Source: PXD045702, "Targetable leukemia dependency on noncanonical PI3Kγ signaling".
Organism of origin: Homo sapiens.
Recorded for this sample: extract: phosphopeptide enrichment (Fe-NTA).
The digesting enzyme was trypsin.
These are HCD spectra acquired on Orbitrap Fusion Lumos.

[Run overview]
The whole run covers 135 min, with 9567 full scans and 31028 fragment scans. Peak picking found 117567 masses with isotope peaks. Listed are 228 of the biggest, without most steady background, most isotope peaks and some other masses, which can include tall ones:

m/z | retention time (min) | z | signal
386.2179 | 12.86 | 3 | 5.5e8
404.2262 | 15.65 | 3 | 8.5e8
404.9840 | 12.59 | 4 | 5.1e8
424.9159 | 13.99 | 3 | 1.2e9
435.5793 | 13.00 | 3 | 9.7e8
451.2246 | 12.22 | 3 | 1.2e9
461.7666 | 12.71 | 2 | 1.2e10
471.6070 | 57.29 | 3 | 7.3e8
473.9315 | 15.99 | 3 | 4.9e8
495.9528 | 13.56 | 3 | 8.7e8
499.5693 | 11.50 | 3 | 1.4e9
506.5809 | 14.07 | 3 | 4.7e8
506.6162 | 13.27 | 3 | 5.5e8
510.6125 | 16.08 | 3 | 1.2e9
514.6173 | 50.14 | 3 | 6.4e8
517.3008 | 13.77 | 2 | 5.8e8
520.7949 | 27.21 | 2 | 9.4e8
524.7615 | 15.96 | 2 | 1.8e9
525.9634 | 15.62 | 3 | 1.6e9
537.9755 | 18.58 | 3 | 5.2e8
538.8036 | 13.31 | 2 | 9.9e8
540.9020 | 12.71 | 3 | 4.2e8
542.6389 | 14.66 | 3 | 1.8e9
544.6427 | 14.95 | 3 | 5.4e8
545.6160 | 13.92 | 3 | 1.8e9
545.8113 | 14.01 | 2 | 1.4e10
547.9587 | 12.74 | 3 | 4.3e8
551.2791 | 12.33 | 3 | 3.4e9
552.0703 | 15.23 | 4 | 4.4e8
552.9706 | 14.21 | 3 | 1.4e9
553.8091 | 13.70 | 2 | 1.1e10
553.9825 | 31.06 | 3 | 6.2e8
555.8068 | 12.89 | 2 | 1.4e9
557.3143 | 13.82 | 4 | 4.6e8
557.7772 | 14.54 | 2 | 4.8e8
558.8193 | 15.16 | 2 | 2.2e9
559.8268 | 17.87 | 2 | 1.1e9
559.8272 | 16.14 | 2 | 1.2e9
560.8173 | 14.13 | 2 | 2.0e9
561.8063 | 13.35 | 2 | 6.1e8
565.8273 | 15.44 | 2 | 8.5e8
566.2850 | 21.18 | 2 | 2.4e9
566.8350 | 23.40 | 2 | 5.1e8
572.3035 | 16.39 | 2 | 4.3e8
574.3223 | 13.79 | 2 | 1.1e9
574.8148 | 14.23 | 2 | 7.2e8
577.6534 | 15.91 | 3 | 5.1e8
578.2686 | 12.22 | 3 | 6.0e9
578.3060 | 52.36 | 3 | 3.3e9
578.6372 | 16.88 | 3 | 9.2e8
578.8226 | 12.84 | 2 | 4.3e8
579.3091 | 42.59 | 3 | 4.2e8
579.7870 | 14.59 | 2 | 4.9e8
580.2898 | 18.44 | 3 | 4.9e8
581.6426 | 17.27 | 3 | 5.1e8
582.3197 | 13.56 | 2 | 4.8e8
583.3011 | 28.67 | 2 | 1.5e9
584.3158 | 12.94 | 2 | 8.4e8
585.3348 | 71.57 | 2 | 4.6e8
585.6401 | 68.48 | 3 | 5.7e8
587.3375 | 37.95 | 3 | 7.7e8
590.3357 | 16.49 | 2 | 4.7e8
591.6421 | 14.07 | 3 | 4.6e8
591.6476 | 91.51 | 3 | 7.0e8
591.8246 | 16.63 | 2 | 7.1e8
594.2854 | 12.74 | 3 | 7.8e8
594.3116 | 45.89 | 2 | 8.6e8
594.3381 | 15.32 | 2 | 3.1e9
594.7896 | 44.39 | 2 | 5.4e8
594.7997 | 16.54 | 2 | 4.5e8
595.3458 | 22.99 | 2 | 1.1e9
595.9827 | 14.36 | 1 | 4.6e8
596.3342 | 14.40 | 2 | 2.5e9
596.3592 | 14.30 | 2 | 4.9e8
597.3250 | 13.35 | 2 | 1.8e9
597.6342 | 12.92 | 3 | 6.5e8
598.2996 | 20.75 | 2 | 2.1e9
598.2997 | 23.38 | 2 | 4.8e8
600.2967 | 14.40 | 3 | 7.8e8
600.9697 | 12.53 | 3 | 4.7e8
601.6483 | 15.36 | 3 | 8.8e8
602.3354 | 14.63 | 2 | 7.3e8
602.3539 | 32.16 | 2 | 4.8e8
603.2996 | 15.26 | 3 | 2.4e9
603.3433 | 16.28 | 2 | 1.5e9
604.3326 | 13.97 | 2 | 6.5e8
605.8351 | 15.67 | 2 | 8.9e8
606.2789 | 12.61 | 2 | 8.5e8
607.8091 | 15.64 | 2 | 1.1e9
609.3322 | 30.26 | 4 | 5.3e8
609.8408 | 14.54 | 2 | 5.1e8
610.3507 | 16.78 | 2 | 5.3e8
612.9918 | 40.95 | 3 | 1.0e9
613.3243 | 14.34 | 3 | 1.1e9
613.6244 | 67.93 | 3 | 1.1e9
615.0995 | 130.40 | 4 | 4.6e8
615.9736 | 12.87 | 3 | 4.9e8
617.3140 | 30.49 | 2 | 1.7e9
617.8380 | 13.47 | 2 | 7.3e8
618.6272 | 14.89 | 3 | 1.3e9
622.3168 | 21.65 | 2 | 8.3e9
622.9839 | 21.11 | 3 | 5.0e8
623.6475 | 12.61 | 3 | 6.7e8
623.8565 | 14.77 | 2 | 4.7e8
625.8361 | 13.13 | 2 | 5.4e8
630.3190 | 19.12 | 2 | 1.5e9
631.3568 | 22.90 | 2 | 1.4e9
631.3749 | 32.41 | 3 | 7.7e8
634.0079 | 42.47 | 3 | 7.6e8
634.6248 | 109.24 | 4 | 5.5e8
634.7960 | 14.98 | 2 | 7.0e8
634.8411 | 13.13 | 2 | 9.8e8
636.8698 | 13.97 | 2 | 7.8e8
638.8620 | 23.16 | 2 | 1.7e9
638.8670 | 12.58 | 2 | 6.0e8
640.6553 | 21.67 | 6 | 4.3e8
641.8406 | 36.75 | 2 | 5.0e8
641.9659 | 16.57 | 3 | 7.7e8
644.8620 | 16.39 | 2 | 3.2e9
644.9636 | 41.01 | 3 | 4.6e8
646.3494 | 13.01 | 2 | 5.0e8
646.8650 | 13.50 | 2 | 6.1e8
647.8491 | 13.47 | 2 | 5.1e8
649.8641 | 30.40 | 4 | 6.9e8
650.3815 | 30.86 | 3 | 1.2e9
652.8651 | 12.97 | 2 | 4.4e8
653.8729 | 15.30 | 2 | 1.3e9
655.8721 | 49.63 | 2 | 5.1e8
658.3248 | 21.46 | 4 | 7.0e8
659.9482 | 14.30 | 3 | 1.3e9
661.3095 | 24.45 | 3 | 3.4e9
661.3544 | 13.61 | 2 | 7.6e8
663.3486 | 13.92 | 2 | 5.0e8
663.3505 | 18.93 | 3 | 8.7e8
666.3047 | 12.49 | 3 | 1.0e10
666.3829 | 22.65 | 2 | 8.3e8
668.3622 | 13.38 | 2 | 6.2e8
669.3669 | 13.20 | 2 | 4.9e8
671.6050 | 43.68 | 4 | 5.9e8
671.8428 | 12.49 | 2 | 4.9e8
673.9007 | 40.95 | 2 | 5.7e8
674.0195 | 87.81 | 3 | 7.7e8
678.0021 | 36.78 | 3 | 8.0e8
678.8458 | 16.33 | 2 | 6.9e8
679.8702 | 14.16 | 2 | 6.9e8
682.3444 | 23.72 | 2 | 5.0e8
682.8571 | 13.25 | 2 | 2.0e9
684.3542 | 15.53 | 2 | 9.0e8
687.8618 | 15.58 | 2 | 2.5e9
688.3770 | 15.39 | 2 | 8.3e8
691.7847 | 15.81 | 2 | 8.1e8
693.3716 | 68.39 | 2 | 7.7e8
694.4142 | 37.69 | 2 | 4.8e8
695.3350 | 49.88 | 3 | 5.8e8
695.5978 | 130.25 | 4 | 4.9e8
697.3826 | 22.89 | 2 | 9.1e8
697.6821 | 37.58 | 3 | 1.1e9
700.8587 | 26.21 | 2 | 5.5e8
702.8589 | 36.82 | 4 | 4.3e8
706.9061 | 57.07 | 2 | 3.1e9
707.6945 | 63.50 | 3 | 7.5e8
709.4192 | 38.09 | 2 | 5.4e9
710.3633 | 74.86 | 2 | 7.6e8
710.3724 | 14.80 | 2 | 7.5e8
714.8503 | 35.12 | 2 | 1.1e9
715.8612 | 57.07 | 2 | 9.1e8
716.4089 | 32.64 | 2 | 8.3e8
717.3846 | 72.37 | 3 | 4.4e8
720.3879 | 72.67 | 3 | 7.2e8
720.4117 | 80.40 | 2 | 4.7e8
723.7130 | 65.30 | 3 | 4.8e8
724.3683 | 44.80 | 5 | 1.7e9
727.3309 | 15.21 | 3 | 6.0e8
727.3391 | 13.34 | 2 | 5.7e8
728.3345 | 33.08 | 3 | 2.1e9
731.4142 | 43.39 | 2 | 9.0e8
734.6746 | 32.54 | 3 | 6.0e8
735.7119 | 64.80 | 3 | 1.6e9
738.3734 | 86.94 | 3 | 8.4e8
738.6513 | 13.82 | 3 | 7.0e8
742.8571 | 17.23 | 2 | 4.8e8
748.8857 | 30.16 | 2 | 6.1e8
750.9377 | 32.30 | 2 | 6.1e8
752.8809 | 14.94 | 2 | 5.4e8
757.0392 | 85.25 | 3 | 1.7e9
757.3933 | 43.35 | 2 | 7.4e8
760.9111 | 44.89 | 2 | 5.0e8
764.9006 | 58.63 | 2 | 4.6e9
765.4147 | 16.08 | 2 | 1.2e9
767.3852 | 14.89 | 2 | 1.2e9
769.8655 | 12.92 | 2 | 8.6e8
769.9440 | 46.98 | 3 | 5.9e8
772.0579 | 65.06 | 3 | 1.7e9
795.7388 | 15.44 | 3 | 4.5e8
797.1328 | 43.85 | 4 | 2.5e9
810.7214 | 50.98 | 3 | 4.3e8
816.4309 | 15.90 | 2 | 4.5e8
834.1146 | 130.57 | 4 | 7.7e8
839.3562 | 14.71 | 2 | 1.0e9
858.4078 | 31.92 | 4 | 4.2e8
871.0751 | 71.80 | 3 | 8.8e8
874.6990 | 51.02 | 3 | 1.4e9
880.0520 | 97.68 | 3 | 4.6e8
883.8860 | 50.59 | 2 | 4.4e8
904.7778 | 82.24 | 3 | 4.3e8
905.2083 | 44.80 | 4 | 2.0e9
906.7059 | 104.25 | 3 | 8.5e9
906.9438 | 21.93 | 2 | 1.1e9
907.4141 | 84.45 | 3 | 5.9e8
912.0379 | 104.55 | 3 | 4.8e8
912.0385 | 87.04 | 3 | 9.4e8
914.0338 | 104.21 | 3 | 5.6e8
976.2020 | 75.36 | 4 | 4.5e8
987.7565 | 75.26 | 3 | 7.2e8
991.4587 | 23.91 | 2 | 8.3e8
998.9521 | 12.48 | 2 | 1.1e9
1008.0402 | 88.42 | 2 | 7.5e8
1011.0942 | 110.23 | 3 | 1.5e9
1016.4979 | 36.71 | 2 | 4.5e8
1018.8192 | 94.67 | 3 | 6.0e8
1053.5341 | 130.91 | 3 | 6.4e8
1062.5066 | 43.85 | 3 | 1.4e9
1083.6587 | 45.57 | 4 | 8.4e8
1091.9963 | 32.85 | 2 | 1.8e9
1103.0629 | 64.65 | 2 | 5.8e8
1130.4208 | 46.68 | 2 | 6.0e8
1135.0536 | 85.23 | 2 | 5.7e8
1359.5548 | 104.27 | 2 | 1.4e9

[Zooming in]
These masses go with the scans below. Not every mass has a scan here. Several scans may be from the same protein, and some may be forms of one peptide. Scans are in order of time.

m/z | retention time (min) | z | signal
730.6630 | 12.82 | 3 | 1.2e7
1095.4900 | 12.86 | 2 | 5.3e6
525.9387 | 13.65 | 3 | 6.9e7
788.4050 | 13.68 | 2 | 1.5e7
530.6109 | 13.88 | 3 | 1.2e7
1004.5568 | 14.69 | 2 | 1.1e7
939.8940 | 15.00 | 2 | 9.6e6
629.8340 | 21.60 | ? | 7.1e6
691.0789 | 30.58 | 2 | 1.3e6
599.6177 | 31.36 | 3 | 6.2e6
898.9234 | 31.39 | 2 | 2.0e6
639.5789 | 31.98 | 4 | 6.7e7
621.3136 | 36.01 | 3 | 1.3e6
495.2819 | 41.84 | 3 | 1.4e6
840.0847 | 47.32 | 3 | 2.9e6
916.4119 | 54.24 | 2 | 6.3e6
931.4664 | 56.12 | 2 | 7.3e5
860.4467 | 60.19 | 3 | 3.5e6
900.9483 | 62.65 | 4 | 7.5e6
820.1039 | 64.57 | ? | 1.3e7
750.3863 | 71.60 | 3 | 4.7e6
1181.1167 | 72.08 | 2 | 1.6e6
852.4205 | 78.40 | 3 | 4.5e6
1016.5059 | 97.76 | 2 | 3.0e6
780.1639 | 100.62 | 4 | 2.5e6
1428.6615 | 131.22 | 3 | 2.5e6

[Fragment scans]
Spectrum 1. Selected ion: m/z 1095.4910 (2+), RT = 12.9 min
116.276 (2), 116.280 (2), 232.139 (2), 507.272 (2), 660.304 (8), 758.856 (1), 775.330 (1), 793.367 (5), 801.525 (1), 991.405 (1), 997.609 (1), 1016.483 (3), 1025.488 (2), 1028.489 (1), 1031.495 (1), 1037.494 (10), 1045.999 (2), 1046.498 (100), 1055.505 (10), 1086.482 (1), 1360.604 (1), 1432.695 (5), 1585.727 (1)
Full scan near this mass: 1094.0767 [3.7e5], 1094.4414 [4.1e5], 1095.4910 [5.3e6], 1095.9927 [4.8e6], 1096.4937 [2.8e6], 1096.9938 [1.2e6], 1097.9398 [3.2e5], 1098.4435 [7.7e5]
Peak annotations: 232.14 y2, 660.30 y7, 775.33 y8, 991.41 y10, 1360.60 y14, 758.86 y15^2, 507.27 b2, 1585.73 y16-H3PO4, 793.37 y16-H3PO4^2, 1432.70 b11-H3PO4, 1046.50 prec-H3PO4^2, 1086.48 prec-H2O^2
Peptide: [+304.2071]-SDS[+79.9663]RAQAVSEDAGGNEGR
Estimated confidence: probable, 90%
From: Eukaryotic translation initiation factor 3 subunit B (EIF3B, P55884)

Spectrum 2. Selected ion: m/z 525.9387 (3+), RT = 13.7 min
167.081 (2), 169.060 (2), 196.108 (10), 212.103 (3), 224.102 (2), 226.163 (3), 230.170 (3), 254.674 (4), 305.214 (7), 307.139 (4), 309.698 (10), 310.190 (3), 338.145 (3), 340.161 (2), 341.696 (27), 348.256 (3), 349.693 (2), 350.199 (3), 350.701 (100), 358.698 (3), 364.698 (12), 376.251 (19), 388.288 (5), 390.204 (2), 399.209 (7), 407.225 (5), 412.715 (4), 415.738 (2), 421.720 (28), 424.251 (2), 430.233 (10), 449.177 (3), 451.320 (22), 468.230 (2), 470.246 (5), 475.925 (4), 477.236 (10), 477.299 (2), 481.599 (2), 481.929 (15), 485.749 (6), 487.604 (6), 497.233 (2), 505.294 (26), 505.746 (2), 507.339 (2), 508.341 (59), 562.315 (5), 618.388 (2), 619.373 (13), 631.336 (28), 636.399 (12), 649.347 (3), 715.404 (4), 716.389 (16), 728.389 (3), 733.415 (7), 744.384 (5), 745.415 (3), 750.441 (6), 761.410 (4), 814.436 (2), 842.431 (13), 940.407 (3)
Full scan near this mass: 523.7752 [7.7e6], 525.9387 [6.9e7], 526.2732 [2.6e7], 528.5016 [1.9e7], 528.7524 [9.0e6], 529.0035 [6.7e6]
Peak annotations: 451.32 y1, 226.16 y1^2, 508.34 y2, 254.67 y2^2, 636.40 y3, 750.44 y4, 424.25 y5^2, 376.25 b1, 505.29 b2, 562.32 b3, 940.41 b6, 618.39 y3-H2O, 619.37 y3-NH3, 310.19 y3-NH3^2, 733.42 y4-NH3, 415.74 y5-NH3^2, 631.34 b4-H3PO4, 728.39 b5-H3PO4, 842.43 b6-H3PO4, 348.26 a1, 477.30 a2, 340.16 int. PNQ, 305.21 tag ion
Peptide: [+304.2071]-AEGS[+79.9663]PNQGK[+304.2071]
Estimated confidence: confident, 99%
From: Ribosome-binding protein 1 (RRBP1, Q9P2E9)

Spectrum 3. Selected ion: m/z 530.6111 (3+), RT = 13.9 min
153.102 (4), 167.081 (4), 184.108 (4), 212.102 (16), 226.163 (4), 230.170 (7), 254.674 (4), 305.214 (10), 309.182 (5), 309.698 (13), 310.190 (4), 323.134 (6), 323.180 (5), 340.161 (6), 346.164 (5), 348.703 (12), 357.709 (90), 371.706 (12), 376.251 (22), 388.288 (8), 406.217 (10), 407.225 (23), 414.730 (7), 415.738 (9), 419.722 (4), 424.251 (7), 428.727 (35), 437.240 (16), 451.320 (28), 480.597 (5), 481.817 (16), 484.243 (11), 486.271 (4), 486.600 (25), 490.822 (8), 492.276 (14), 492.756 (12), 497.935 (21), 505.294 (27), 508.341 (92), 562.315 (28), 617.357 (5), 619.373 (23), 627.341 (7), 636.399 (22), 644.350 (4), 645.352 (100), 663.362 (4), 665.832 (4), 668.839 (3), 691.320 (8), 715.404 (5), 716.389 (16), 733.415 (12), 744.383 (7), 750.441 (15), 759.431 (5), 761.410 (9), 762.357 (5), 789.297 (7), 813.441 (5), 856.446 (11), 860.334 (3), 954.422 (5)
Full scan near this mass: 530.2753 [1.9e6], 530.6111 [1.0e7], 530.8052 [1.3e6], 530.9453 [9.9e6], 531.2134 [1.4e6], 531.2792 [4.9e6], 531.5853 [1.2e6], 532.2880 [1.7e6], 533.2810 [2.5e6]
Peak annotations: 451.32 y1, 226.16 y1^2, 508.34 y2, 254.67 y2^2, 636.40 y3, 750.44 y4, 424.25 y5^2, 376.25 b1, 505.29 b2, 562.32 b3, 954.42 b6, 619.37 y3-NH3, 310.19 y3-NH3^2, 733.42 y4-NH3, 415.74 y5-NH3^2, 645.35 b4-H3PO4, 856.45 b6-H3PO4, 184.11 int. PN-CO, 212.10 int. PN, 340.16 int. PNQ, 305.21 tag ion
Peptide: [+304.2071]-AEGT[+79.9663]PNQGK[+304.2071]
Estimated confidence: confident, 99%
From: Ribosome-binding protein 1 (RRBP1, Q9P2E9)

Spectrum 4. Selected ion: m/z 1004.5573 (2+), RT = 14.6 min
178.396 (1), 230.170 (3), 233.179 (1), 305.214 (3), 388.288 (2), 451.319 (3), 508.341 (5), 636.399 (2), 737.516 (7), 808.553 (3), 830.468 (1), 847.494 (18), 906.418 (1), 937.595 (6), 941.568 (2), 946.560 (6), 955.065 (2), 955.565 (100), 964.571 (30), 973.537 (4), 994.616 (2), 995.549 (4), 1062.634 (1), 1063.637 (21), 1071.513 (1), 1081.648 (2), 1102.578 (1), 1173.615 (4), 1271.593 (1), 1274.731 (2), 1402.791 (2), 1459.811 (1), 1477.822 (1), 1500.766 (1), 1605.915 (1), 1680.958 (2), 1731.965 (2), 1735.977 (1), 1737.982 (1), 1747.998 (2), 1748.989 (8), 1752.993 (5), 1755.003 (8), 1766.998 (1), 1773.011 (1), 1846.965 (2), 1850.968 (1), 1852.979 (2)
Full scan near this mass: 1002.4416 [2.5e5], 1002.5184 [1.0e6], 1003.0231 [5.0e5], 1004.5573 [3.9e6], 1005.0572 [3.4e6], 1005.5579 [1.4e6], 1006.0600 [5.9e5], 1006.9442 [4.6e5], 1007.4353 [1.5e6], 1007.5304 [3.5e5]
Compared with scan 2, this peptide measures about 432.31 Da heavier. Recurring here: scan 2's y1, y2 and y3. Moved by the same mass: scan 2's b1 to 808.55 (b2 here), b2 to 937.60 (b3 here), b3 to 994.62 (b4 here).
Peak annotations: 451.32 y1, 508.34 y2, 636.40 y3, 847.49 y5, 1071.51 y7, 1271.59 y9, 737.52 b1, 808.55 b2, 937.60 b3, 994.62 b4, 1500.77 b8, 830.47 y5-NH3, 973.54 y7-H3PO4, 1102.58 y8-H3PO4, 1173.62 y9-H3PO4, 1063.64 b5-H3PO4, 1274.73 b7-H3PO4, 1402.79 b8-H3PO4, 1459.81 b9-H3PO4, 955.57 prec-H3PO4^2, 995.55 prec-H2O^2, 305.21 tag ion
Peptide: [+304.2071]-K[+304.2071]AEGS[+79.9663]PNQGK[+304.2071]
Estimated confidence: confident, 99%
From: Ribosome-binding protein 1 (RRBP1, Q9P2E9)

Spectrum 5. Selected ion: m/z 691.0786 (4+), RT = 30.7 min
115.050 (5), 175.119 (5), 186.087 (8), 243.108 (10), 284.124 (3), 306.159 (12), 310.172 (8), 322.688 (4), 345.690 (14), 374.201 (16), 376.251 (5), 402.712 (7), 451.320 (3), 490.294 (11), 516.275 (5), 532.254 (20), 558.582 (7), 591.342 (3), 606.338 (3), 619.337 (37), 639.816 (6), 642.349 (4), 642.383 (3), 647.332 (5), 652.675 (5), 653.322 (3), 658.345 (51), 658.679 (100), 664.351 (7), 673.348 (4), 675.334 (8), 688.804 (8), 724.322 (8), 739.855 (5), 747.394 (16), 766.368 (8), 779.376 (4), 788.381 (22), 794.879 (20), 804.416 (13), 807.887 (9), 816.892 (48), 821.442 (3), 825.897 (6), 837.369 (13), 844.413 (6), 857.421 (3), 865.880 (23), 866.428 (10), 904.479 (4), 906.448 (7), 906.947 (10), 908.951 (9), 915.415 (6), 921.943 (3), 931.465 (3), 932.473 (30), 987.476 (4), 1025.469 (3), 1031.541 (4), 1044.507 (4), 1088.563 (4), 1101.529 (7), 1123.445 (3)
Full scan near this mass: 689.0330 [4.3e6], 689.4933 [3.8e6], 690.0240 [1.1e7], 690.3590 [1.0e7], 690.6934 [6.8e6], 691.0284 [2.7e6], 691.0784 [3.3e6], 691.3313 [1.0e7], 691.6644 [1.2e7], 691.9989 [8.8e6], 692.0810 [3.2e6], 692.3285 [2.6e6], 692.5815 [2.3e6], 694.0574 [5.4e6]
Peak annotations: 175.12 y1, 306.16 y2, 532.25 y4, 1123.45 y9, 688.80 y11^2, 724.32 y12^2, 837.37 y14^2, 558.58 y14^3, 865.88 y15^2, 915.42 y16^2, 376.25 b1, 490.29 b2, 619.34 b3, 747.39 b5, 804.42 b6, 932.47 b7, 1031.54 b8, 1088.56 b9, 1025.47 y9-H3PO4, 639.82 y11-H3PO4^2, 675.33 y12-H3PO4^2, 739.86 y13-H3PO4^2, 788.38 y14-H3PO4^2, 816.89 y15-H3PO4^2, 866.43 y16-H3PO4^2, 987.48 y19-H3PO4^2, 673.35 b4-NH3, 591.34 a3, 904.48 a7, 115.05 int. GG, 186.09 int. GQ, 243.11 int. GGQ, 284.12 int. GPE
Peptide: [+304.2071]-ANEAGGQVGPEAPRPPETS[+79.9663]PEMR
Estimated confidence: probable, 90%
Other possibilities: [+304.2071]-ANEAGGQVGPEAPRPPET[+79.9663]SPEMR - unlikely, 10%
From: EH domain-binding protein 1-like protein 1 (EHBP1L1, Q8N3D4)

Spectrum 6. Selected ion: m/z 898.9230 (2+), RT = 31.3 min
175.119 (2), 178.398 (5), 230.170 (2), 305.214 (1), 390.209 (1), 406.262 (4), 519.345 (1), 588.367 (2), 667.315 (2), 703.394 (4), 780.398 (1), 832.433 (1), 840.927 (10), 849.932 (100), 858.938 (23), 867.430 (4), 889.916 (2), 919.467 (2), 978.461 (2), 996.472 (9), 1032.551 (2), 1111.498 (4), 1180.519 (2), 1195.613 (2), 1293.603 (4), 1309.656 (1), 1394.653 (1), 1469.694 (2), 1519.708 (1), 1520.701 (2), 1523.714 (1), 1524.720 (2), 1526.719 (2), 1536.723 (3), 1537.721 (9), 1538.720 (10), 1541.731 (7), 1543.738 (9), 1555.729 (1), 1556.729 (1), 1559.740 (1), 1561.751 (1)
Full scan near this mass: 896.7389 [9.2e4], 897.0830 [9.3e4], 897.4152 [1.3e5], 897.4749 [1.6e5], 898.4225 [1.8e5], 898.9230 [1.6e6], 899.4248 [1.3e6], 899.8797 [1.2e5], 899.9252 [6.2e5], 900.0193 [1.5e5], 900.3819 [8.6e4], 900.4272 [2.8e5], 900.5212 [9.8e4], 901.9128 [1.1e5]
Peak annotations: 175.12 y1, 390.21 y3, 667.32 y5, 780.40 y6, 867.43 y7, 996.47 y8, 1111.50 y9, 406.26 b1, 519.35 b2, 978.46 y8-H2O, 1180.52 y10-H3PO4, 588.37 b3-H3PO4, 703.39 b4-H3PO4, 832.43 b5-H3PO4, 919.47 b6-H3PO4, 1032.55 b7-H3PO4, 1195.61 b8-H3PO4, 1309.66 b9-H3PO4, 849.93 prec-H3PO4^2, 889.92 prec-H2O^2, 305.21 tag ion
Peptide: [+304.2071]-TLS[+79.9663]DESIYNSQR
Estimated confidence: confident, 99%
From: Signal-induced proliferation-associated 1-like protein 1 (SIPA1L1, O43166)

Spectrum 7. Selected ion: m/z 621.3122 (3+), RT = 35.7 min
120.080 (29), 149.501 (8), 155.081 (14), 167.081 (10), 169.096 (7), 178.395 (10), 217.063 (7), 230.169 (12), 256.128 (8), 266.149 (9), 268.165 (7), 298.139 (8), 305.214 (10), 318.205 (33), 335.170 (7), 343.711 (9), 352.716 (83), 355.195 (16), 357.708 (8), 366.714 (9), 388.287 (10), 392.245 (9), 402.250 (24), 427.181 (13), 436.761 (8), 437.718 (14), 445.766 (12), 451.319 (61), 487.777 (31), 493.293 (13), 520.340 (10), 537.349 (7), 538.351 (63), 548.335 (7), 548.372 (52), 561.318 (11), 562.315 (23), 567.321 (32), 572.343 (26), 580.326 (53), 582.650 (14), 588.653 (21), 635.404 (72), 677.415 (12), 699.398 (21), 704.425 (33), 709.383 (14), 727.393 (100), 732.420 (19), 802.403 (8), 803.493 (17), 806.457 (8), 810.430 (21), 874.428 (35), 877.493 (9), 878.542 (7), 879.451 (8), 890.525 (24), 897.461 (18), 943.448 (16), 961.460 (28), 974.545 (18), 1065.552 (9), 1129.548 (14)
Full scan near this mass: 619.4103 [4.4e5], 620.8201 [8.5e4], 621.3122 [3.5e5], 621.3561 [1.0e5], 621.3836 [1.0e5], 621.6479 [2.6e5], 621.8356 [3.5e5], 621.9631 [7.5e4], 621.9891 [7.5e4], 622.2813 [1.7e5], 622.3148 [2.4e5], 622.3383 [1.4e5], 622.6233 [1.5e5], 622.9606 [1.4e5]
Peak annotations: 451.32 y1, 538.35 y2, 635.40 y3, 318.21 y3^2, 802.40 y4, 392.25 b1, 493.29 b2, 580.33 b3, 727.39 b4, 874.43 b5, 961.46 b6, 520.34 y2-H2O, 704.43 y4-H3PO4, 352.72 y4-H3PO4^2, 803.49 y5-H3PO4, 402.25 y5-H3PO4^2, 890.53 y6-H3PO4, 445.77 y6-H3PO4^2, 562.32 b3-H2O, 709.38 b4-H2O, 810.43 b5-CH4SO, 897.46 b6-CH4SO, 943.45 b6-H2O, 1129.55 b8-H3PO4, 699.40 a4, 588.65 prec-H3PO4^3, 120.08 F immonium, 305.21 tag ion
Peptide: [+304.2071]-STSFM[+15.9949]SVS[+79.9663]PSK[+304.2071]
Estimated confidence: confident, 99%
From: DEP domain-containing mTOR-interacting protein (DEPTOR, Q8TB45)

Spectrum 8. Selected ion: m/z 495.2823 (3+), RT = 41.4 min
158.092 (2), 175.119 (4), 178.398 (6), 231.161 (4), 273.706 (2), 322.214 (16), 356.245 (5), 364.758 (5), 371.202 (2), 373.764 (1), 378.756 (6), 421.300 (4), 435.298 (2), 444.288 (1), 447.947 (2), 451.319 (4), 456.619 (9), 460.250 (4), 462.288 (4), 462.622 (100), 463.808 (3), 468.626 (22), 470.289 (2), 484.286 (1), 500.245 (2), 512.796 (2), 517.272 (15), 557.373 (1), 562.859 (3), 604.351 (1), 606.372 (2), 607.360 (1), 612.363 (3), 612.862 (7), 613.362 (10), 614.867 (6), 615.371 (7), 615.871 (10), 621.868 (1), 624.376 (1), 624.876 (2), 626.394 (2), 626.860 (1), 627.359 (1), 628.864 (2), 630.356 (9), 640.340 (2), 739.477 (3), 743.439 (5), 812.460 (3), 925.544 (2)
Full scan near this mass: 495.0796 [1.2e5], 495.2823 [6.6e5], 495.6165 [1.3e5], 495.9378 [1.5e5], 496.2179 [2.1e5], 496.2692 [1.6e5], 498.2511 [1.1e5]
Peak annotations: 175.12 y1, 460.25 y4, 517.27 y5, 630.36 y6, 743.44 y7, 231.16 b1^2, 371.20 b3^2, 484.29 b5^2, 512.80 b6^2, 158.09 y1-NH3, 500.25 y5-NH3, 812.46 y8-H3PO4, 925.54 y9-H3PO4, 557.37 b2-NH3, 322.21 b3-H3PO4^2, 378.76 b4-H3PO4^2, 435.30 b5-H3PO4^2, 463.81 b6-H3PO4^2, 562.86 b8-H3PO4^2, 606.37 b9-H3PO4^2, 462.62 prec-H3PO4^3
Peptide: [+304.2071]-RLS[+79.9663]IIGPTSR
Estimated confidence: confident, 99%
From: Mitogen-activated protein kinase kinase kinase 2 (MAP3K2, Q9Y2U5)

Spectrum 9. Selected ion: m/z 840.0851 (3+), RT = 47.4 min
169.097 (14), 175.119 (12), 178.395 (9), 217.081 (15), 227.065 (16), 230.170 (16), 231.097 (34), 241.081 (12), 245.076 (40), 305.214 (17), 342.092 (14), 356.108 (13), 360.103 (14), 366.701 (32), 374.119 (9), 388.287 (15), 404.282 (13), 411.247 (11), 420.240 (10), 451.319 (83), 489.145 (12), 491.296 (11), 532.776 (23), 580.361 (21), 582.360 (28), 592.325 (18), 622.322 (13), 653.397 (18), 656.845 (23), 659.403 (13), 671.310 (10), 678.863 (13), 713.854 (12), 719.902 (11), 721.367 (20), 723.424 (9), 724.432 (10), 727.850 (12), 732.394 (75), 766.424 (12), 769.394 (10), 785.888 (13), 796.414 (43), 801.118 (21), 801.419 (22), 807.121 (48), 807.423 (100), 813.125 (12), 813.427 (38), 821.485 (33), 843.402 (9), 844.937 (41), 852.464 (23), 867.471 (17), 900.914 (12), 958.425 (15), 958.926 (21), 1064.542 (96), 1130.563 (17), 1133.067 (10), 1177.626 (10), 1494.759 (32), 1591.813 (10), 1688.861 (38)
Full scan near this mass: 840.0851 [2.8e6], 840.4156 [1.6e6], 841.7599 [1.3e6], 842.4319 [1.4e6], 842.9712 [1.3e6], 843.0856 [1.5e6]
Peak annotations: 175.12 y1, 723.42 y6, 852.46 y7, 1064.54 y9, 532.78 y9^2, 1177.63 y10, 1494.76 y13, 1591.81 y14, 796.41 y14^2, 1688.86 y15, 844.94 y15^2, 420.24 b1, 671.31 b9^2, 727.85 b10^2, 732.39 b4-H3PO4, 366.70 b4-H3PO4^2, 622.32 b9-H3PO4^2, 678.86 b10-H3PO4^2, 807.42 prec-H3PO4^3, 217.08 int. DE-CO, 227.07 int. DE-H2O, 245.08 int. DE, 305.21 tag ion
Peptide: [+304.2071]-DRSS[+79.9663]PPPGYIPDELHQVAR
Estimated confidence: confident, 98%
From: Mitogen-activated protein kinase kinase kinase 2 (MAP3K2, Q9Y2U5)

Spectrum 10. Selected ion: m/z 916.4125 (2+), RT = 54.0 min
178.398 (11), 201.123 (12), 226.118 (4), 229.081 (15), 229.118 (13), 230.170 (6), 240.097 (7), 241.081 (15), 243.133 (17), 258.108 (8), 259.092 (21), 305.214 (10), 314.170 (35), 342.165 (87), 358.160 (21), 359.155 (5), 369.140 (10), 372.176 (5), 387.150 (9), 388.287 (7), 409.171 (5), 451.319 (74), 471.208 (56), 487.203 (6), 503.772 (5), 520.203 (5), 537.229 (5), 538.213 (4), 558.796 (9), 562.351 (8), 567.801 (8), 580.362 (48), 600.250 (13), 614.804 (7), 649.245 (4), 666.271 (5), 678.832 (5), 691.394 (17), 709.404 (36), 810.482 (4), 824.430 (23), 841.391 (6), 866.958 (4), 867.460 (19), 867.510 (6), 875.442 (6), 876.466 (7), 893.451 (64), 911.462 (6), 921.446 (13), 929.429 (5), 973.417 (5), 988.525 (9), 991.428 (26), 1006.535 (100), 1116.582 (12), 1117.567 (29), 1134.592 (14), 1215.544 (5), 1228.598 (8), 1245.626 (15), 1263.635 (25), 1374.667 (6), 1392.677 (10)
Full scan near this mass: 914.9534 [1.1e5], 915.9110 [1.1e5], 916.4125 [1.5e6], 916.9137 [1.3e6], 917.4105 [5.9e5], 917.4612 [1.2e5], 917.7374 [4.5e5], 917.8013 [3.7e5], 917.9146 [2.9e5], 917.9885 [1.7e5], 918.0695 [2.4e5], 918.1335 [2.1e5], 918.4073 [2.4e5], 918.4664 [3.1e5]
Peak annotations: 451.32 y1, 580.36 y2, 709.40 y3, 824.43 y4, 991.43 y5, 229.08 b2, 342.17 b3, 471.21 b4, 600.25 b5, 841.39 b7, 562.35 y2-H2O, 691.39 y3-H2O, 893.45 y5-H3PO4, 973.42 y5-H2O, 1006.54 y6-H3PO4, 503.77 y6-H3PO4^2, 1134.59 y7-H3PO4, 1215.54 y7-NH3, 567.80 y7-H3PO4^2, 1263.64 y8-H3PO4, 1392.68 y9-H3PO4, 314.17 a3, 201.12 int. DL-CO, 229.12 int. DL, 240.10 int. EQ-H2O, 241.08 int. EE-H2O, 243.13 int. LE, 258.11 int. EQ, 259.09 int. EE, 358.16 int. DLE, 369.14 int. EEQ-H2O, 372.18 int. LEE, 387.15 int. EEQ, 487.20 int. DLEE, 305.21 tag ion
Peptide: [+42.0106]-ADLEEQLS[+79.9663]DEEK[+304.2071]
Estimated confidence: confident, 99%
From: F-actin-capping protein subunit alpha-2 (CAPZA2, P47755)

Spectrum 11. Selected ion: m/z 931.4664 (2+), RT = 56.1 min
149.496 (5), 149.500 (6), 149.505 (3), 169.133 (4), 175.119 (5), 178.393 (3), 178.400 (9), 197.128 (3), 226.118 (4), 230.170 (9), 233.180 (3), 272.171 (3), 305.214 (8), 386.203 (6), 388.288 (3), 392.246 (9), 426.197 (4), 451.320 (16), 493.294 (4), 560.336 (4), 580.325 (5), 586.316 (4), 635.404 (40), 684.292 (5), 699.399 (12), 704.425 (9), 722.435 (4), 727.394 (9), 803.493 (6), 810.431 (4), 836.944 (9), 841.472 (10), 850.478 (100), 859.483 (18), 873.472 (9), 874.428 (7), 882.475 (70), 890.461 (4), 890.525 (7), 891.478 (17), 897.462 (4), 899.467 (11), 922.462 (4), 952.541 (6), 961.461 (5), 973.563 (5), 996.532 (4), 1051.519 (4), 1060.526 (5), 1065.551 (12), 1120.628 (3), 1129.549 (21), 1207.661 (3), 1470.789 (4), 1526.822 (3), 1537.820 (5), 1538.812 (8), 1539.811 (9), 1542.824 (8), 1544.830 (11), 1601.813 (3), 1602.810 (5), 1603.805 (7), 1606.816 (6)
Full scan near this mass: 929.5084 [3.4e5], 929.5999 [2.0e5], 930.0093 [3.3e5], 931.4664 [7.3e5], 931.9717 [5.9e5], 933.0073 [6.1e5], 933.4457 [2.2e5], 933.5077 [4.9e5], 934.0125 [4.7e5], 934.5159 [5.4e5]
Same neutral mass as scan 7, in a different charge state, but 20 min later. The peaks in common include that scan's b1, b2, b3, b4, b5, b6, y1 and y3.
Peak annotations: 451.32 y1, 635.40 y3, 392.25 b1, 493.29 b2, 580.33 b3, 727.39 b4, 874.43 b5, 961.46 b6, 1060.53 b7, 704.43 y4-H3PO4, 803.49 y5-H3PO4, 890.53 y6-H3PO4, 810.43 b5-CH4SO, 897.46 b6-CH4SO, 996.53 b7-CH4SO, 1129.55 b8-H3PO4, 699.40 a4, 882.48 prec-H3PO4^2, 899.47 prec-CH4SO^2, 922.46 prec-H2O^2, 305.21 tag ion
Peptide: [+304.2071]-STSFM[+15.9949]SVS[+79.9663]PSK[+304.2071]
Estimated confidence: confident, 99%
From: DEP domain-containing mTOR-interacting protein (DEPTOR, Q8TB45)

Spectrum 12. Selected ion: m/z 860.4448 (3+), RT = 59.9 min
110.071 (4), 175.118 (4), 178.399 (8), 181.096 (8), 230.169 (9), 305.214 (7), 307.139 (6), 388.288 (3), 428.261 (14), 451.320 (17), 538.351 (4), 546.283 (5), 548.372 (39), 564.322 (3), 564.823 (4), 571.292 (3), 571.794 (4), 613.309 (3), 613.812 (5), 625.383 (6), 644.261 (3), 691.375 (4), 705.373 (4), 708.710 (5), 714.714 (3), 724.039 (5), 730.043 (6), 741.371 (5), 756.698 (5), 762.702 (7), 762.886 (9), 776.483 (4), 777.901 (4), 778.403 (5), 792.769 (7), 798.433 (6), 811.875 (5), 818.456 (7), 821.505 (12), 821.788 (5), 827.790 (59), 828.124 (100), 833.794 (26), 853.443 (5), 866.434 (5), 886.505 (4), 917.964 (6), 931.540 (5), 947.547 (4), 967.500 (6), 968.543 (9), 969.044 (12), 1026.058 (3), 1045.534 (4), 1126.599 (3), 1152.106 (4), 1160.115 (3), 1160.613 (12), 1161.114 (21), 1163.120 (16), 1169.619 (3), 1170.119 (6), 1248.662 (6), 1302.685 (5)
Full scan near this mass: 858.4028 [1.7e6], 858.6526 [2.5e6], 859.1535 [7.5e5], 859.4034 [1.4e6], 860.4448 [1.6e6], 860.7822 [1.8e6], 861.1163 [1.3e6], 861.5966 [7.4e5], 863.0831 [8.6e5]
Peak annotations: 451.32 y1, 548.37 y2, 776.48 y4, 1302.69 y9, 798.43 y12^2, 968.54 y15^2, 1026.06 y16^2, 644.26 b3, 546.28 b3-H3PO4, 886.51 b6-H3PO4, 853.44 b14-H3PO4^2, 917.96 b15-H3PO4^2, 967.50 b16-H3PO4^2, 827.79 prec-H3PO4^3, 305.21 tag ion, 828.12 prec-H3PO4^3 13C, 969.04 y15^2 13C
Peptide: [+304.2071]-GS[+79.9663]DALRPPVPQGEDEVPK[+304.2071]
Estimated confidence: probable, 90%
From: EH domain-binding protein 1-like protein 1 (EHBP1L1, Q8N3D4)

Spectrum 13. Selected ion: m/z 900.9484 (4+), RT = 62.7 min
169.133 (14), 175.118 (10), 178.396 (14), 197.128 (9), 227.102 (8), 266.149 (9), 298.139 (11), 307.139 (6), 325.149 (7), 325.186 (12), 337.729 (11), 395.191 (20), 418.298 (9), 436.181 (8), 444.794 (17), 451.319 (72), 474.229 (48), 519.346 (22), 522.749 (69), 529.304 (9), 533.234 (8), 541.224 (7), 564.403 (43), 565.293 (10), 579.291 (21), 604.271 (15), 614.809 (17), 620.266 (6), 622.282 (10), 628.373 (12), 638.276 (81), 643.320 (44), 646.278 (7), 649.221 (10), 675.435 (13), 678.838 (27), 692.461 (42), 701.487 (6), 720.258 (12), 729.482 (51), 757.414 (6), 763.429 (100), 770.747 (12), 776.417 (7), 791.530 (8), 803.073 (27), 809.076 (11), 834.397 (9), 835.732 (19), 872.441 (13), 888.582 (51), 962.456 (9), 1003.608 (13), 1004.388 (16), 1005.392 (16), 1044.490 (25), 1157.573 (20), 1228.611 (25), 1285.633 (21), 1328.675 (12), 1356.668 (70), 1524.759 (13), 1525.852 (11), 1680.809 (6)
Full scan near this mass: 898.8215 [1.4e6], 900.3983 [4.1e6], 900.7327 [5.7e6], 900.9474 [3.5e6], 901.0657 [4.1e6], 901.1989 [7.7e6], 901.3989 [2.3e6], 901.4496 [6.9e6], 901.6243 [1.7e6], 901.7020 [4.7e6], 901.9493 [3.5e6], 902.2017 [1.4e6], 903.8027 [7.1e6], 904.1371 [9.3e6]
Peak annotations: 451.32 y1, 564.40 y2, 692.46 y3, 791.53 y4, 888.58 y5, 444.79 y5^2, 1003.61 y6, 1525.85 y11, 763.43 y11^2, 529.30 b2, 628.37 b3, 757.41 b4, 872.44 b5, 1044.49 b7, 522.75 b7^2, 1157.57 b8, 579.29 b8^2, 1228.61 b9, 614.81 b9^2, 1285.63 b10, 643.32 b10^2, 1356.67 b11, 678.84 b11^2, 1524.76 b13, 675.44 y3-NH3, 1680.81 b15-H3PO4, 1328.68 a11, 169.13 int. PV-CO, 197.13 int. PV, 227.10 int. PE, 266.15 int. APP, 298.14 int. PEA, 325.19 int. PVQ, 395.19 int. PEAP, 541.22 int. PAEQD, 638.28 int. PPAEQD, 649.22 int. PASS[+79.9663]PE
Peptide: [+304.2071]-SHVEDGDIAGAPASS[+79.9663]PEAPPAEQDPVQLK[+304.2071]
Estimated confidence: likely, 75%
Other possibilities: [+304.2071]-SHVEDGDIAGAPAS[+79.9663]SPEAPPAEQDPVQLK[+304.2071] - unlikely, 20%
From: Ribosome-binding protein 1 (RRBP1, Q9P2E9)

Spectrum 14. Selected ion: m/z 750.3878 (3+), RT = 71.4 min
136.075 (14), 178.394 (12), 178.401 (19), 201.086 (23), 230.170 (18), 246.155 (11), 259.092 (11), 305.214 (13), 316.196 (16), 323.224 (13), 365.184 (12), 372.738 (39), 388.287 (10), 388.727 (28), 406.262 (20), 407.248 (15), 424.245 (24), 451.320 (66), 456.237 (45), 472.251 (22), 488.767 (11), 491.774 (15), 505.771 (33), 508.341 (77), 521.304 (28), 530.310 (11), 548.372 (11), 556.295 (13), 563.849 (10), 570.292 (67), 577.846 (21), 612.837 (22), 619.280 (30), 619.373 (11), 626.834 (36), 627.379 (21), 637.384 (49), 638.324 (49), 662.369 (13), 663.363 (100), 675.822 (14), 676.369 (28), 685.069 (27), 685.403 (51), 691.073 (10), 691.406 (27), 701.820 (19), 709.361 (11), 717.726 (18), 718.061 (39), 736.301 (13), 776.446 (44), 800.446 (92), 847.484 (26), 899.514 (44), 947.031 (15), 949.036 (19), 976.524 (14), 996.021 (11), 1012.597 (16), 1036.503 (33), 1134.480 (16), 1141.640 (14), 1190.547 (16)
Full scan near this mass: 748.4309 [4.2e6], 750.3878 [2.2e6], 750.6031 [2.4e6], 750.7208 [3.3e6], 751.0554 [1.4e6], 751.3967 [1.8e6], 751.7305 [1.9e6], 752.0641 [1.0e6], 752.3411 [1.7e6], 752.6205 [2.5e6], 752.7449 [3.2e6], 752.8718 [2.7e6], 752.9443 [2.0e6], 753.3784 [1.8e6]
Peak annotations: 451.32 y1, 508.34 y2, 637.38 y3, 800.45 y4, 899.51 y5, 1012.60 y6, 1141.64 y7, 406.26 b1, 365.18 b3^2, 619.28 b7^2, 675.82 b8^2, 619.37 y3-H2O, 316.20 b3-H3PO4^2, 372.74 b4-H3PO4^2, 456.24 b5-H3PO4^2, 505.77 b6-H3PO4^2, 570.29 b7-H3PO4^2, 626.83 b8-H3PO4^2, 676.37 b9-H3PO4^2, 717.73 prec-H3PO4^3, 136.08 Y immonium, 305.21 tag ion, 718.06 prec-H3PO4^3 13C
Peptide: [+304.2071]-TRS[+79.9663]LS[+79.9663]VEIVYEGK[+304.2071]
Estimated confidence: confident, 98%
From: E3 ubiquitin-protein ligase Topors (TOPORS, Q9NS56)

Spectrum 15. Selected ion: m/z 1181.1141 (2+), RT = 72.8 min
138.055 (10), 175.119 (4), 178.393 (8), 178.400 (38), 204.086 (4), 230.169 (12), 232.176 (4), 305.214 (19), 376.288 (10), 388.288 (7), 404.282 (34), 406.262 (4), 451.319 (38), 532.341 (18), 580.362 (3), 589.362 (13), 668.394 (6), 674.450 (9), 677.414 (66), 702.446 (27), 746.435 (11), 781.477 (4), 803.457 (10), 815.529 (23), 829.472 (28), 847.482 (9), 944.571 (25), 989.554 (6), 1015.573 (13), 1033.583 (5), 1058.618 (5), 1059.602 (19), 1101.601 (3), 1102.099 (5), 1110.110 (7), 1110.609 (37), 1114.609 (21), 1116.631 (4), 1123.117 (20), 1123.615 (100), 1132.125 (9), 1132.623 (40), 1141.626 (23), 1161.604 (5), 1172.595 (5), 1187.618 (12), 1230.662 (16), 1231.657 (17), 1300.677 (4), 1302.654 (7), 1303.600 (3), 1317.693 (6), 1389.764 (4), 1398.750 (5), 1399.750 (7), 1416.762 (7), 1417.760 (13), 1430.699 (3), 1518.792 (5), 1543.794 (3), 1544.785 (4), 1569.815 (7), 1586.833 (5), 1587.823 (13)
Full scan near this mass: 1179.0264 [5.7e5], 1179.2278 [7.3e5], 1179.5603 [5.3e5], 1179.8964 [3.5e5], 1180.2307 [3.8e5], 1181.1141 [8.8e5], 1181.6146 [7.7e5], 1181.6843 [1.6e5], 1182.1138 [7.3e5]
Peak annotations: 451.32 y1, 580.36 y2, 677.41 y3, 1303.60 y9, 404.28 b1, 532.34 b2, 589.36 b3, 702.45 b4, 815.53 b5, 944.57 b6, 1058.62 b7, 1230.66 b9, 1317.69 b10, 1416.76 b11, 746.44 y4-H3PO4, 847.48 y5-H3PO4, 1033.58 y7-H3PO4, 1300.68 b10-NH3, 1398.75 b11-H2O, 1586.83 b13-H3PO4, 376.29 a1, 674.45 a4, 1132.13 prec-H3PO4^2, 1172.60 prec-NH3^2, 305.21 tag ion, 1231.66 b9 13C, 1399.75 b11-H2O 13C
Peptide: [+304.2071]-VQGLLENGDSVTS[+79.9663]PEK[+304.2071]
Estimated confidence: confident, 98%
From: Lysine-specific demethylase 5C (KDM5C, P41229)

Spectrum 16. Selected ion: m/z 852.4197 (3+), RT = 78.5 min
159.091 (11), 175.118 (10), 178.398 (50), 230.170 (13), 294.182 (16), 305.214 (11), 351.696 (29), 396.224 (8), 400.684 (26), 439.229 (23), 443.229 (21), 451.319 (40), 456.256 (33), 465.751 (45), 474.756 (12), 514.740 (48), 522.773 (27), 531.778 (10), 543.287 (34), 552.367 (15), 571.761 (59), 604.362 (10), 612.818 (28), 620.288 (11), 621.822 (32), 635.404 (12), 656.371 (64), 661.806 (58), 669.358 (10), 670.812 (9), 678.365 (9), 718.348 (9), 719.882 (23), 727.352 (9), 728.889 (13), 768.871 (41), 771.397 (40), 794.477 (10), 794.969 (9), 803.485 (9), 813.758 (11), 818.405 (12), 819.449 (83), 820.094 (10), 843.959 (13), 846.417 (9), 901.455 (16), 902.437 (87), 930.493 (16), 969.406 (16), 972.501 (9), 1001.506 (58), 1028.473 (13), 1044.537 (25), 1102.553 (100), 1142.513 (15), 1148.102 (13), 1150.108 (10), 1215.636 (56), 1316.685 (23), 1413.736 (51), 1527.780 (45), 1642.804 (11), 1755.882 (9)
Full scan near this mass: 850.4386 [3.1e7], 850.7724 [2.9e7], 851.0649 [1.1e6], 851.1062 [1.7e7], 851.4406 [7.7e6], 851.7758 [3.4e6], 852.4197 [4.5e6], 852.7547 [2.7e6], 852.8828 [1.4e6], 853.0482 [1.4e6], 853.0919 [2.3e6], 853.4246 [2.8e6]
Peak annotations: 175.12 y1, 456.26 y4, 543.29 y5, 656.37 y6, 771.40 y7, 902.44 y8, 1001.51 y9, 1102.55 y10, 1215.64 y11, 1316.69 y12, 1413.74 y13, 1527.78 y14, 1642.80 y15, 1755.88 y16, 400.68 b4^2, 1028.47 b6, 514.74 b6^2, 1142.51 b7, 571.76 b7^2, 620.29 b8^2, 670.81 b9^2, 727.35 b10^2, 439.23 y4-NH3, 294.18 b3-H3PO4^2, 351.70 b4-H3PO4^2, 930.49 b6-H3PO4, 465.75 b6-H3PO4^2, 1044.54 b7-H3PO4, 522.77 b7-H3PO4^2, 621.82 b9-H3PO4^2, 661.81 b9-H2O^2, 678.37 b10-H3PO4^2, 718.35 b10-H2O^2, 728.89 b11-H3PO4^2, 768.87 b11-H2O^2, 818.41 b12-H2O^2, 901.46 b14-H3PO4^2, 846.42 prec-H2O^3, 305.21 tag ion
Peptide: [+304.2071]-RGS[+79.9663]DIDNPTLTVMDISPPSR
Estimated confidence: confident, 99%
From: Mitogen-activated protein kinase kinase kinase 2 (MAP3K2, Q9Y2U5)

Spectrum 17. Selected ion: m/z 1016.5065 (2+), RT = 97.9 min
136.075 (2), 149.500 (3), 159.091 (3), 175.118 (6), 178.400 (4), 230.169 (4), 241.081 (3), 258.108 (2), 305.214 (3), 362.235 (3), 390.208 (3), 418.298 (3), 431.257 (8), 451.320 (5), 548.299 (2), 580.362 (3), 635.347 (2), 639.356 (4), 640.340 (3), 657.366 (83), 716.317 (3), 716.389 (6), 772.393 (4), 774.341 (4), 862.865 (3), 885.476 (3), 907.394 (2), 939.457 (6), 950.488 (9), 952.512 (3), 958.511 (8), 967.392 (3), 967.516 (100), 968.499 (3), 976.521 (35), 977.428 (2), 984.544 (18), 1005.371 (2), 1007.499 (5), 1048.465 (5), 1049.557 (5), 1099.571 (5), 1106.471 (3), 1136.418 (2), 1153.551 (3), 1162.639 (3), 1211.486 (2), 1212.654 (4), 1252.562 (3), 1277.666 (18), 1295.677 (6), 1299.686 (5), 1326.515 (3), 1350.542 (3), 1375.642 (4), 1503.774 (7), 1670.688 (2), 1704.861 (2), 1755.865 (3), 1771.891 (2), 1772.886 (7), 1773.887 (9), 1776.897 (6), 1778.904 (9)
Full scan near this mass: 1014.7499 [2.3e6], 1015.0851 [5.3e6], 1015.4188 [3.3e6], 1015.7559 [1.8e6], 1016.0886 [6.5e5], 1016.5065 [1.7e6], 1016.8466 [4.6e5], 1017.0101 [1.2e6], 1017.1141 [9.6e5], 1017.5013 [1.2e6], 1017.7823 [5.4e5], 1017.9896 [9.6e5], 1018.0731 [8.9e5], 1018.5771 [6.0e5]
Peak annotations: 175.12 y1, 390.21 y3, 657.37 y6, 772.39 y7, 885.48 y8, 984.54 y9, 1099.57 y10, 1212.65 y11, 1299.69 y12, 1503.77 y14, 362.24 b1, 1048.47 b7, 1375.64 b10, 639.36 y6-H2O, 640.34 y6-NH3, 431.26 b2-H3PO4, 635.35 b4-H3PO4, 950.49 b7-H3PO4, 1049.56 b8-H3PO4, 1162.64 b9-H3PO4, 1277.67 b10-H3PO4, 967.52 prec-H3PO4^2, 1007.50 prec-H2O^2, 305.21 tag ion
Peptide: [+304.2071]-GS[+79.9663]GFSLDVIDGPISQR
Estimated confidence: confident, 99%
From: Signal-induced proliferation-associated 1-like protein 1 (SIPA1L1, O43166)

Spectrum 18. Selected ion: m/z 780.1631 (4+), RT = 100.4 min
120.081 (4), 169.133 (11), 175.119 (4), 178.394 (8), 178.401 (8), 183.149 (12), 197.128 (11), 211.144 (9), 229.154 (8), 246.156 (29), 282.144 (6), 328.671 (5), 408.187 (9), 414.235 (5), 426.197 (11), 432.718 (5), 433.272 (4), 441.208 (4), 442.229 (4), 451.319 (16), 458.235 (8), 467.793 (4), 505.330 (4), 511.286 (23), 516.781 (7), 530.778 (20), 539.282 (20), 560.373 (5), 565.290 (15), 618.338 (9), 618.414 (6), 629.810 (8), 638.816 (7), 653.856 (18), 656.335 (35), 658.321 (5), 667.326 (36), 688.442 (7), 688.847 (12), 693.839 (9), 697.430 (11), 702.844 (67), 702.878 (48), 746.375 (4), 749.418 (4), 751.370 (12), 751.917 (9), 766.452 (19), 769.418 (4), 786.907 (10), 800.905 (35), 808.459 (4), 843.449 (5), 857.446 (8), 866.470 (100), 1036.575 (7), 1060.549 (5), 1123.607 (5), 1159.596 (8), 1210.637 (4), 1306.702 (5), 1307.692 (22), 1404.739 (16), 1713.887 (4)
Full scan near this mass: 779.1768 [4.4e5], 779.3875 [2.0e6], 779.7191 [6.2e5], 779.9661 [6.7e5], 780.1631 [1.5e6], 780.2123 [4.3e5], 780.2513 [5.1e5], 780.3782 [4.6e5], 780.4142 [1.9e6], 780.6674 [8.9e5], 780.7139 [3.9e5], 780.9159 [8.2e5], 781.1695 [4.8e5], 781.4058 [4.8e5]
Peak annotations: 175.12 y1, 246.16 y2, 458.24 y4, 656.34 y6, 328.67 y6^2, 769.42 y7, 866.47 y8, 1036.58 y10, 1123.61 y11, 1210.64 y12, 1307.69 y13, 1404.74 y14, 702.88 y14^2, 560.37 b3, 697.43 b4, 432.72 b5^2, 1060.55 b7, 530.78 b7^2, 638.82 b9^2, 667.33 b10^2, 702.84 b11^2, 751.37 b12^2, 800.91 b13^2, 1713.89 b14, 857.45 b14^2, 441.21 y4-NH3, 766.45 b5-H3PO4, 565.29 b8-H2O^2, 629.81 b9-H2O^2, 618.34 b10-H3PO4^2, 658.32 b10-H2O^2, 1306.70 b11-H3PO4, 653.86 b11-H3PO4^2, 693.84 b11-H2O^2, 751.92 b13-H3PO4^2, 808.46 b14-H3PO4^2, 169.13 int. PV-CO, 183.15 int. IP-CO, 197.13 int. PV, 211.14 int. IP, 282.14 int. PPS, 426.20 int. PPSSG, 442.23 int. PSSGL, 539.28 int. PPSSGL
Peptide: [+304.2071]-AALHS[+79.9663]PVSEGAPVIPPSSGLPLPTPDAR
Estimated confidence: confident, 99%
From: Sphingosine kinase 2 (SPHK2, Q9NRA0)

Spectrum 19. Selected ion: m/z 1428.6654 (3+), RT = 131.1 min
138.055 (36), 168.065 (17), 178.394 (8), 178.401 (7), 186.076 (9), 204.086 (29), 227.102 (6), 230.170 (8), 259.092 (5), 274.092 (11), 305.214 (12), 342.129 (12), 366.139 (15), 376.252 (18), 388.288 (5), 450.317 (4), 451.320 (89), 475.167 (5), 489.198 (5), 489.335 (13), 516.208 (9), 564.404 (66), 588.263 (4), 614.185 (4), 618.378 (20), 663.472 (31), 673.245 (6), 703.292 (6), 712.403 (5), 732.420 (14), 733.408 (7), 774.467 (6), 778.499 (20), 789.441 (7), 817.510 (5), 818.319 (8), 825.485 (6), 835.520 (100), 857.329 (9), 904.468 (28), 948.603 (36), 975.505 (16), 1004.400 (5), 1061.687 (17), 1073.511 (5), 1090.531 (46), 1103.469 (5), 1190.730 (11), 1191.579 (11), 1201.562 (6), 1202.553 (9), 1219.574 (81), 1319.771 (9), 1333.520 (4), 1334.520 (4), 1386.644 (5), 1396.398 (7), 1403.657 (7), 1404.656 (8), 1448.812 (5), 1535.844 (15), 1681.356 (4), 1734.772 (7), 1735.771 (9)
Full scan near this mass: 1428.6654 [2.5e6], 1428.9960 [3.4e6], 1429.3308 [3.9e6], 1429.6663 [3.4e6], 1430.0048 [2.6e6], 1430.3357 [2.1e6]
Peak annotations: 451.32 y1, 564.40 y2, 663.47 y3, 778.50 y4, 835.52 y5, 948.60 y6, 1061.69 y7, 1190.73 y8, 1319.77 y9, 1448.81 y10, 1535.84 y11, 376.25 b1, 489.34 b2, 618.38 b3, 732.42 b4, 789.44 b5, 904.47 b6, 975.51 b7, 1090.53 b8, 1219.57 b9, 1403.66 b11, 817.51 y5-H2O, 1073.51 b8-NH3, 1201.56 b9-H2O, 1202.55 b9-NH3, 1386.64 b11-NH3, 1734.77 b14-H3PO4, 1191.58 a9, 227.10 int. EP, 259.09 int. EE, 342.13 int. DEP, 475.17 int. SEEE, 489.20 int. PEDF, 588.26 int. PEDFV, 614.19 int. PSFS[+79.9663]D, 703.29 int. PEDFVD, 305.21 tag ion, 1404.66 b11 13C, 1735.77 b14-H3PO4 13C
Peptide: [+304.2071]-ALENGDADEPSFS[+79.9663]DPEDFVDDVSEEELLGDVLK[+304.2071]
Estimated confidence: probable, 90%
Other possibilities: [+304.2071]-ALENGDADEPS[+79.9663]FSDPEDFVDDVSEEELLGDVLK[+304.2071] - unlikely, 5%
From: Eukaryotic translation initiation factor 3 subunit B (EIF3B, P55884)

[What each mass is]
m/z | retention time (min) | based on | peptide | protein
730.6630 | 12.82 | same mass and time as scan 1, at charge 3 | [+304.2071]-SDS[+79.9663]RAQAVSEDAGGNEGR | EIF3B
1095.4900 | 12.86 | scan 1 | [+304.2071]-SDS[+79.9663]RAQAVSEDAGGNEGR | EIF3B
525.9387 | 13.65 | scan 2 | [+304.2071]-AEGS[+79.9663]PNQGK[+304.2071] | RRBP1
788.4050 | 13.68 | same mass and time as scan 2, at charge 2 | [+304.2071]-AEGS[+79.9663]PNQGK[+304.2071] | RRBP1
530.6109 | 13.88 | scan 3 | [+304.2071]-AEGT[+79.9663]PNQGK[+304.2071] | RRBP1
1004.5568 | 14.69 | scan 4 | [+304.2071]-K[+304.2071]AEGS[+79.9663]PNQGK[+304.2071] | RRBP1
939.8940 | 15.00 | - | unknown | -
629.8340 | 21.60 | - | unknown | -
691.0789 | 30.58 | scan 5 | [+304.2071]-ANEAGGQVGPEAPRPPETS[+79.9663]PEMR (site uncertain) | EHBP1L1
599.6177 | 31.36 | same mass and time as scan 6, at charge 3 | [+304.2071]-TLS[+79.9663]DESIYNSQR | SIPA1L1
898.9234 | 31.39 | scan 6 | [+304.2071]-TLS[+79.9663]DESIYNSQR | SIPA1L1
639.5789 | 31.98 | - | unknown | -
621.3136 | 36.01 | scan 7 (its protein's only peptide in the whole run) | [+304.2071]-STSFM[+15.9949]SVS[+79.9663]PSK[+304.2071] | DEPTOR (rests on one peptide)
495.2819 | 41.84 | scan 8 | [+304.2071]-RLS[+79.9663]IIGPTSR | MAP3K2
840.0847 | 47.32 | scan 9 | [+304.2071]-DRSS[+79.9663]PPPGYIPDELHQVAR | MAP3K2
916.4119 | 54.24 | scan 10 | [+42.0106]-ADLEEQLS[+79.9663]DEEK[+304.2071] | CAPZA2
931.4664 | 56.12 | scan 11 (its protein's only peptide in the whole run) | [+304.2071]-STSFM[+15.9949]SVS[+79.9663]PSK[+304.2071] | DEPTOR (rests on one peptide)
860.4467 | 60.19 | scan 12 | [+304.2071]-GS[+79.9663]DALRPPVPQGEDEVPK[+304.2071] | EHBP1L1
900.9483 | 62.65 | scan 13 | [+304.2071]-SHVEDGDIAGAPASS[+79.9663]PEAPPAEQDPVQLK[+304.2071] (site uncertain) | RRBP1
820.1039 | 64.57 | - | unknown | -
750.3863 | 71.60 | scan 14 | [+304.2071]-TRS[+79.9663]LS[+79.9663]VEIVYEGK[+304.2071] | TOPORS
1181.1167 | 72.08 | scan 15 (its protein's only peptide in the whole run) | [+304.2071]-VQGLLENGDSVTS[+79.9663]PEK[+304.2071] | KDM5C (rests on one peptide)
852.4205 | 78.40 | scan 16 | [+304.2071]-RGS[+79.9663]DIDNPTLTVMDISPPSR | MAP3K2
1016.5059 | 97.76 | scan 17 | [+304.2071]-GS[+79.9663]GFSLDVIDGPISQR | SIPA1L1
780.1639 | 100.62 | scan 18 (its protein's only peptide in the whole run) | [+304.2071]-AALHS[+79.9663]PVSEGAPVIPPSSGLPLPTPDAR | SPHK2 (rests on one peptide)
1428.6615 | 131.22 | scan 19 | [+304.2071]-ALENGDADEPSFS[+79.9663]DPEDFVDDVSEEELLGDVLK[+304.2071] (site uncertain) | EIF3B

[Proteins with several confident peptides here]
- Scans 1 and 19: 2 peptides of Eukaryotic translation initiation factor 3 subunit B (EIF3B, P55884). These scans cover residues 117-134 and 142-174 of its 814 residues.
- Scans 2, 3, 4 and 13: 4 peptides of Ribosome-binding protein 1 (RRBP1, Q9P2E9). These scans cover residues 222-230, 579-588 and 1263-1291 of its 1410 residues.
- Scans 5 and 12: 2 peptides of EH domain-binding protein 1-like protein 1 (EHBP1L1, Q8N3D4). These scans cover residues 267-289 and 309-326 of its 1523 residues.
- Scans 6 and 17: 2 peptides of Signal-induced proliferation-associated 1-like protein 1 (SIPA1L1, O43166). These scans cover residues 254-269 and 1583-1594 of its 1804 residues.
- Scans 8, 9 and 16: 3 peptides of Mitogen-activated protein kinase kinase kinase 2 (MAP3K2, Q9Y2U5). These scans cover residues 151-179 and 329-348 of its 619 residues.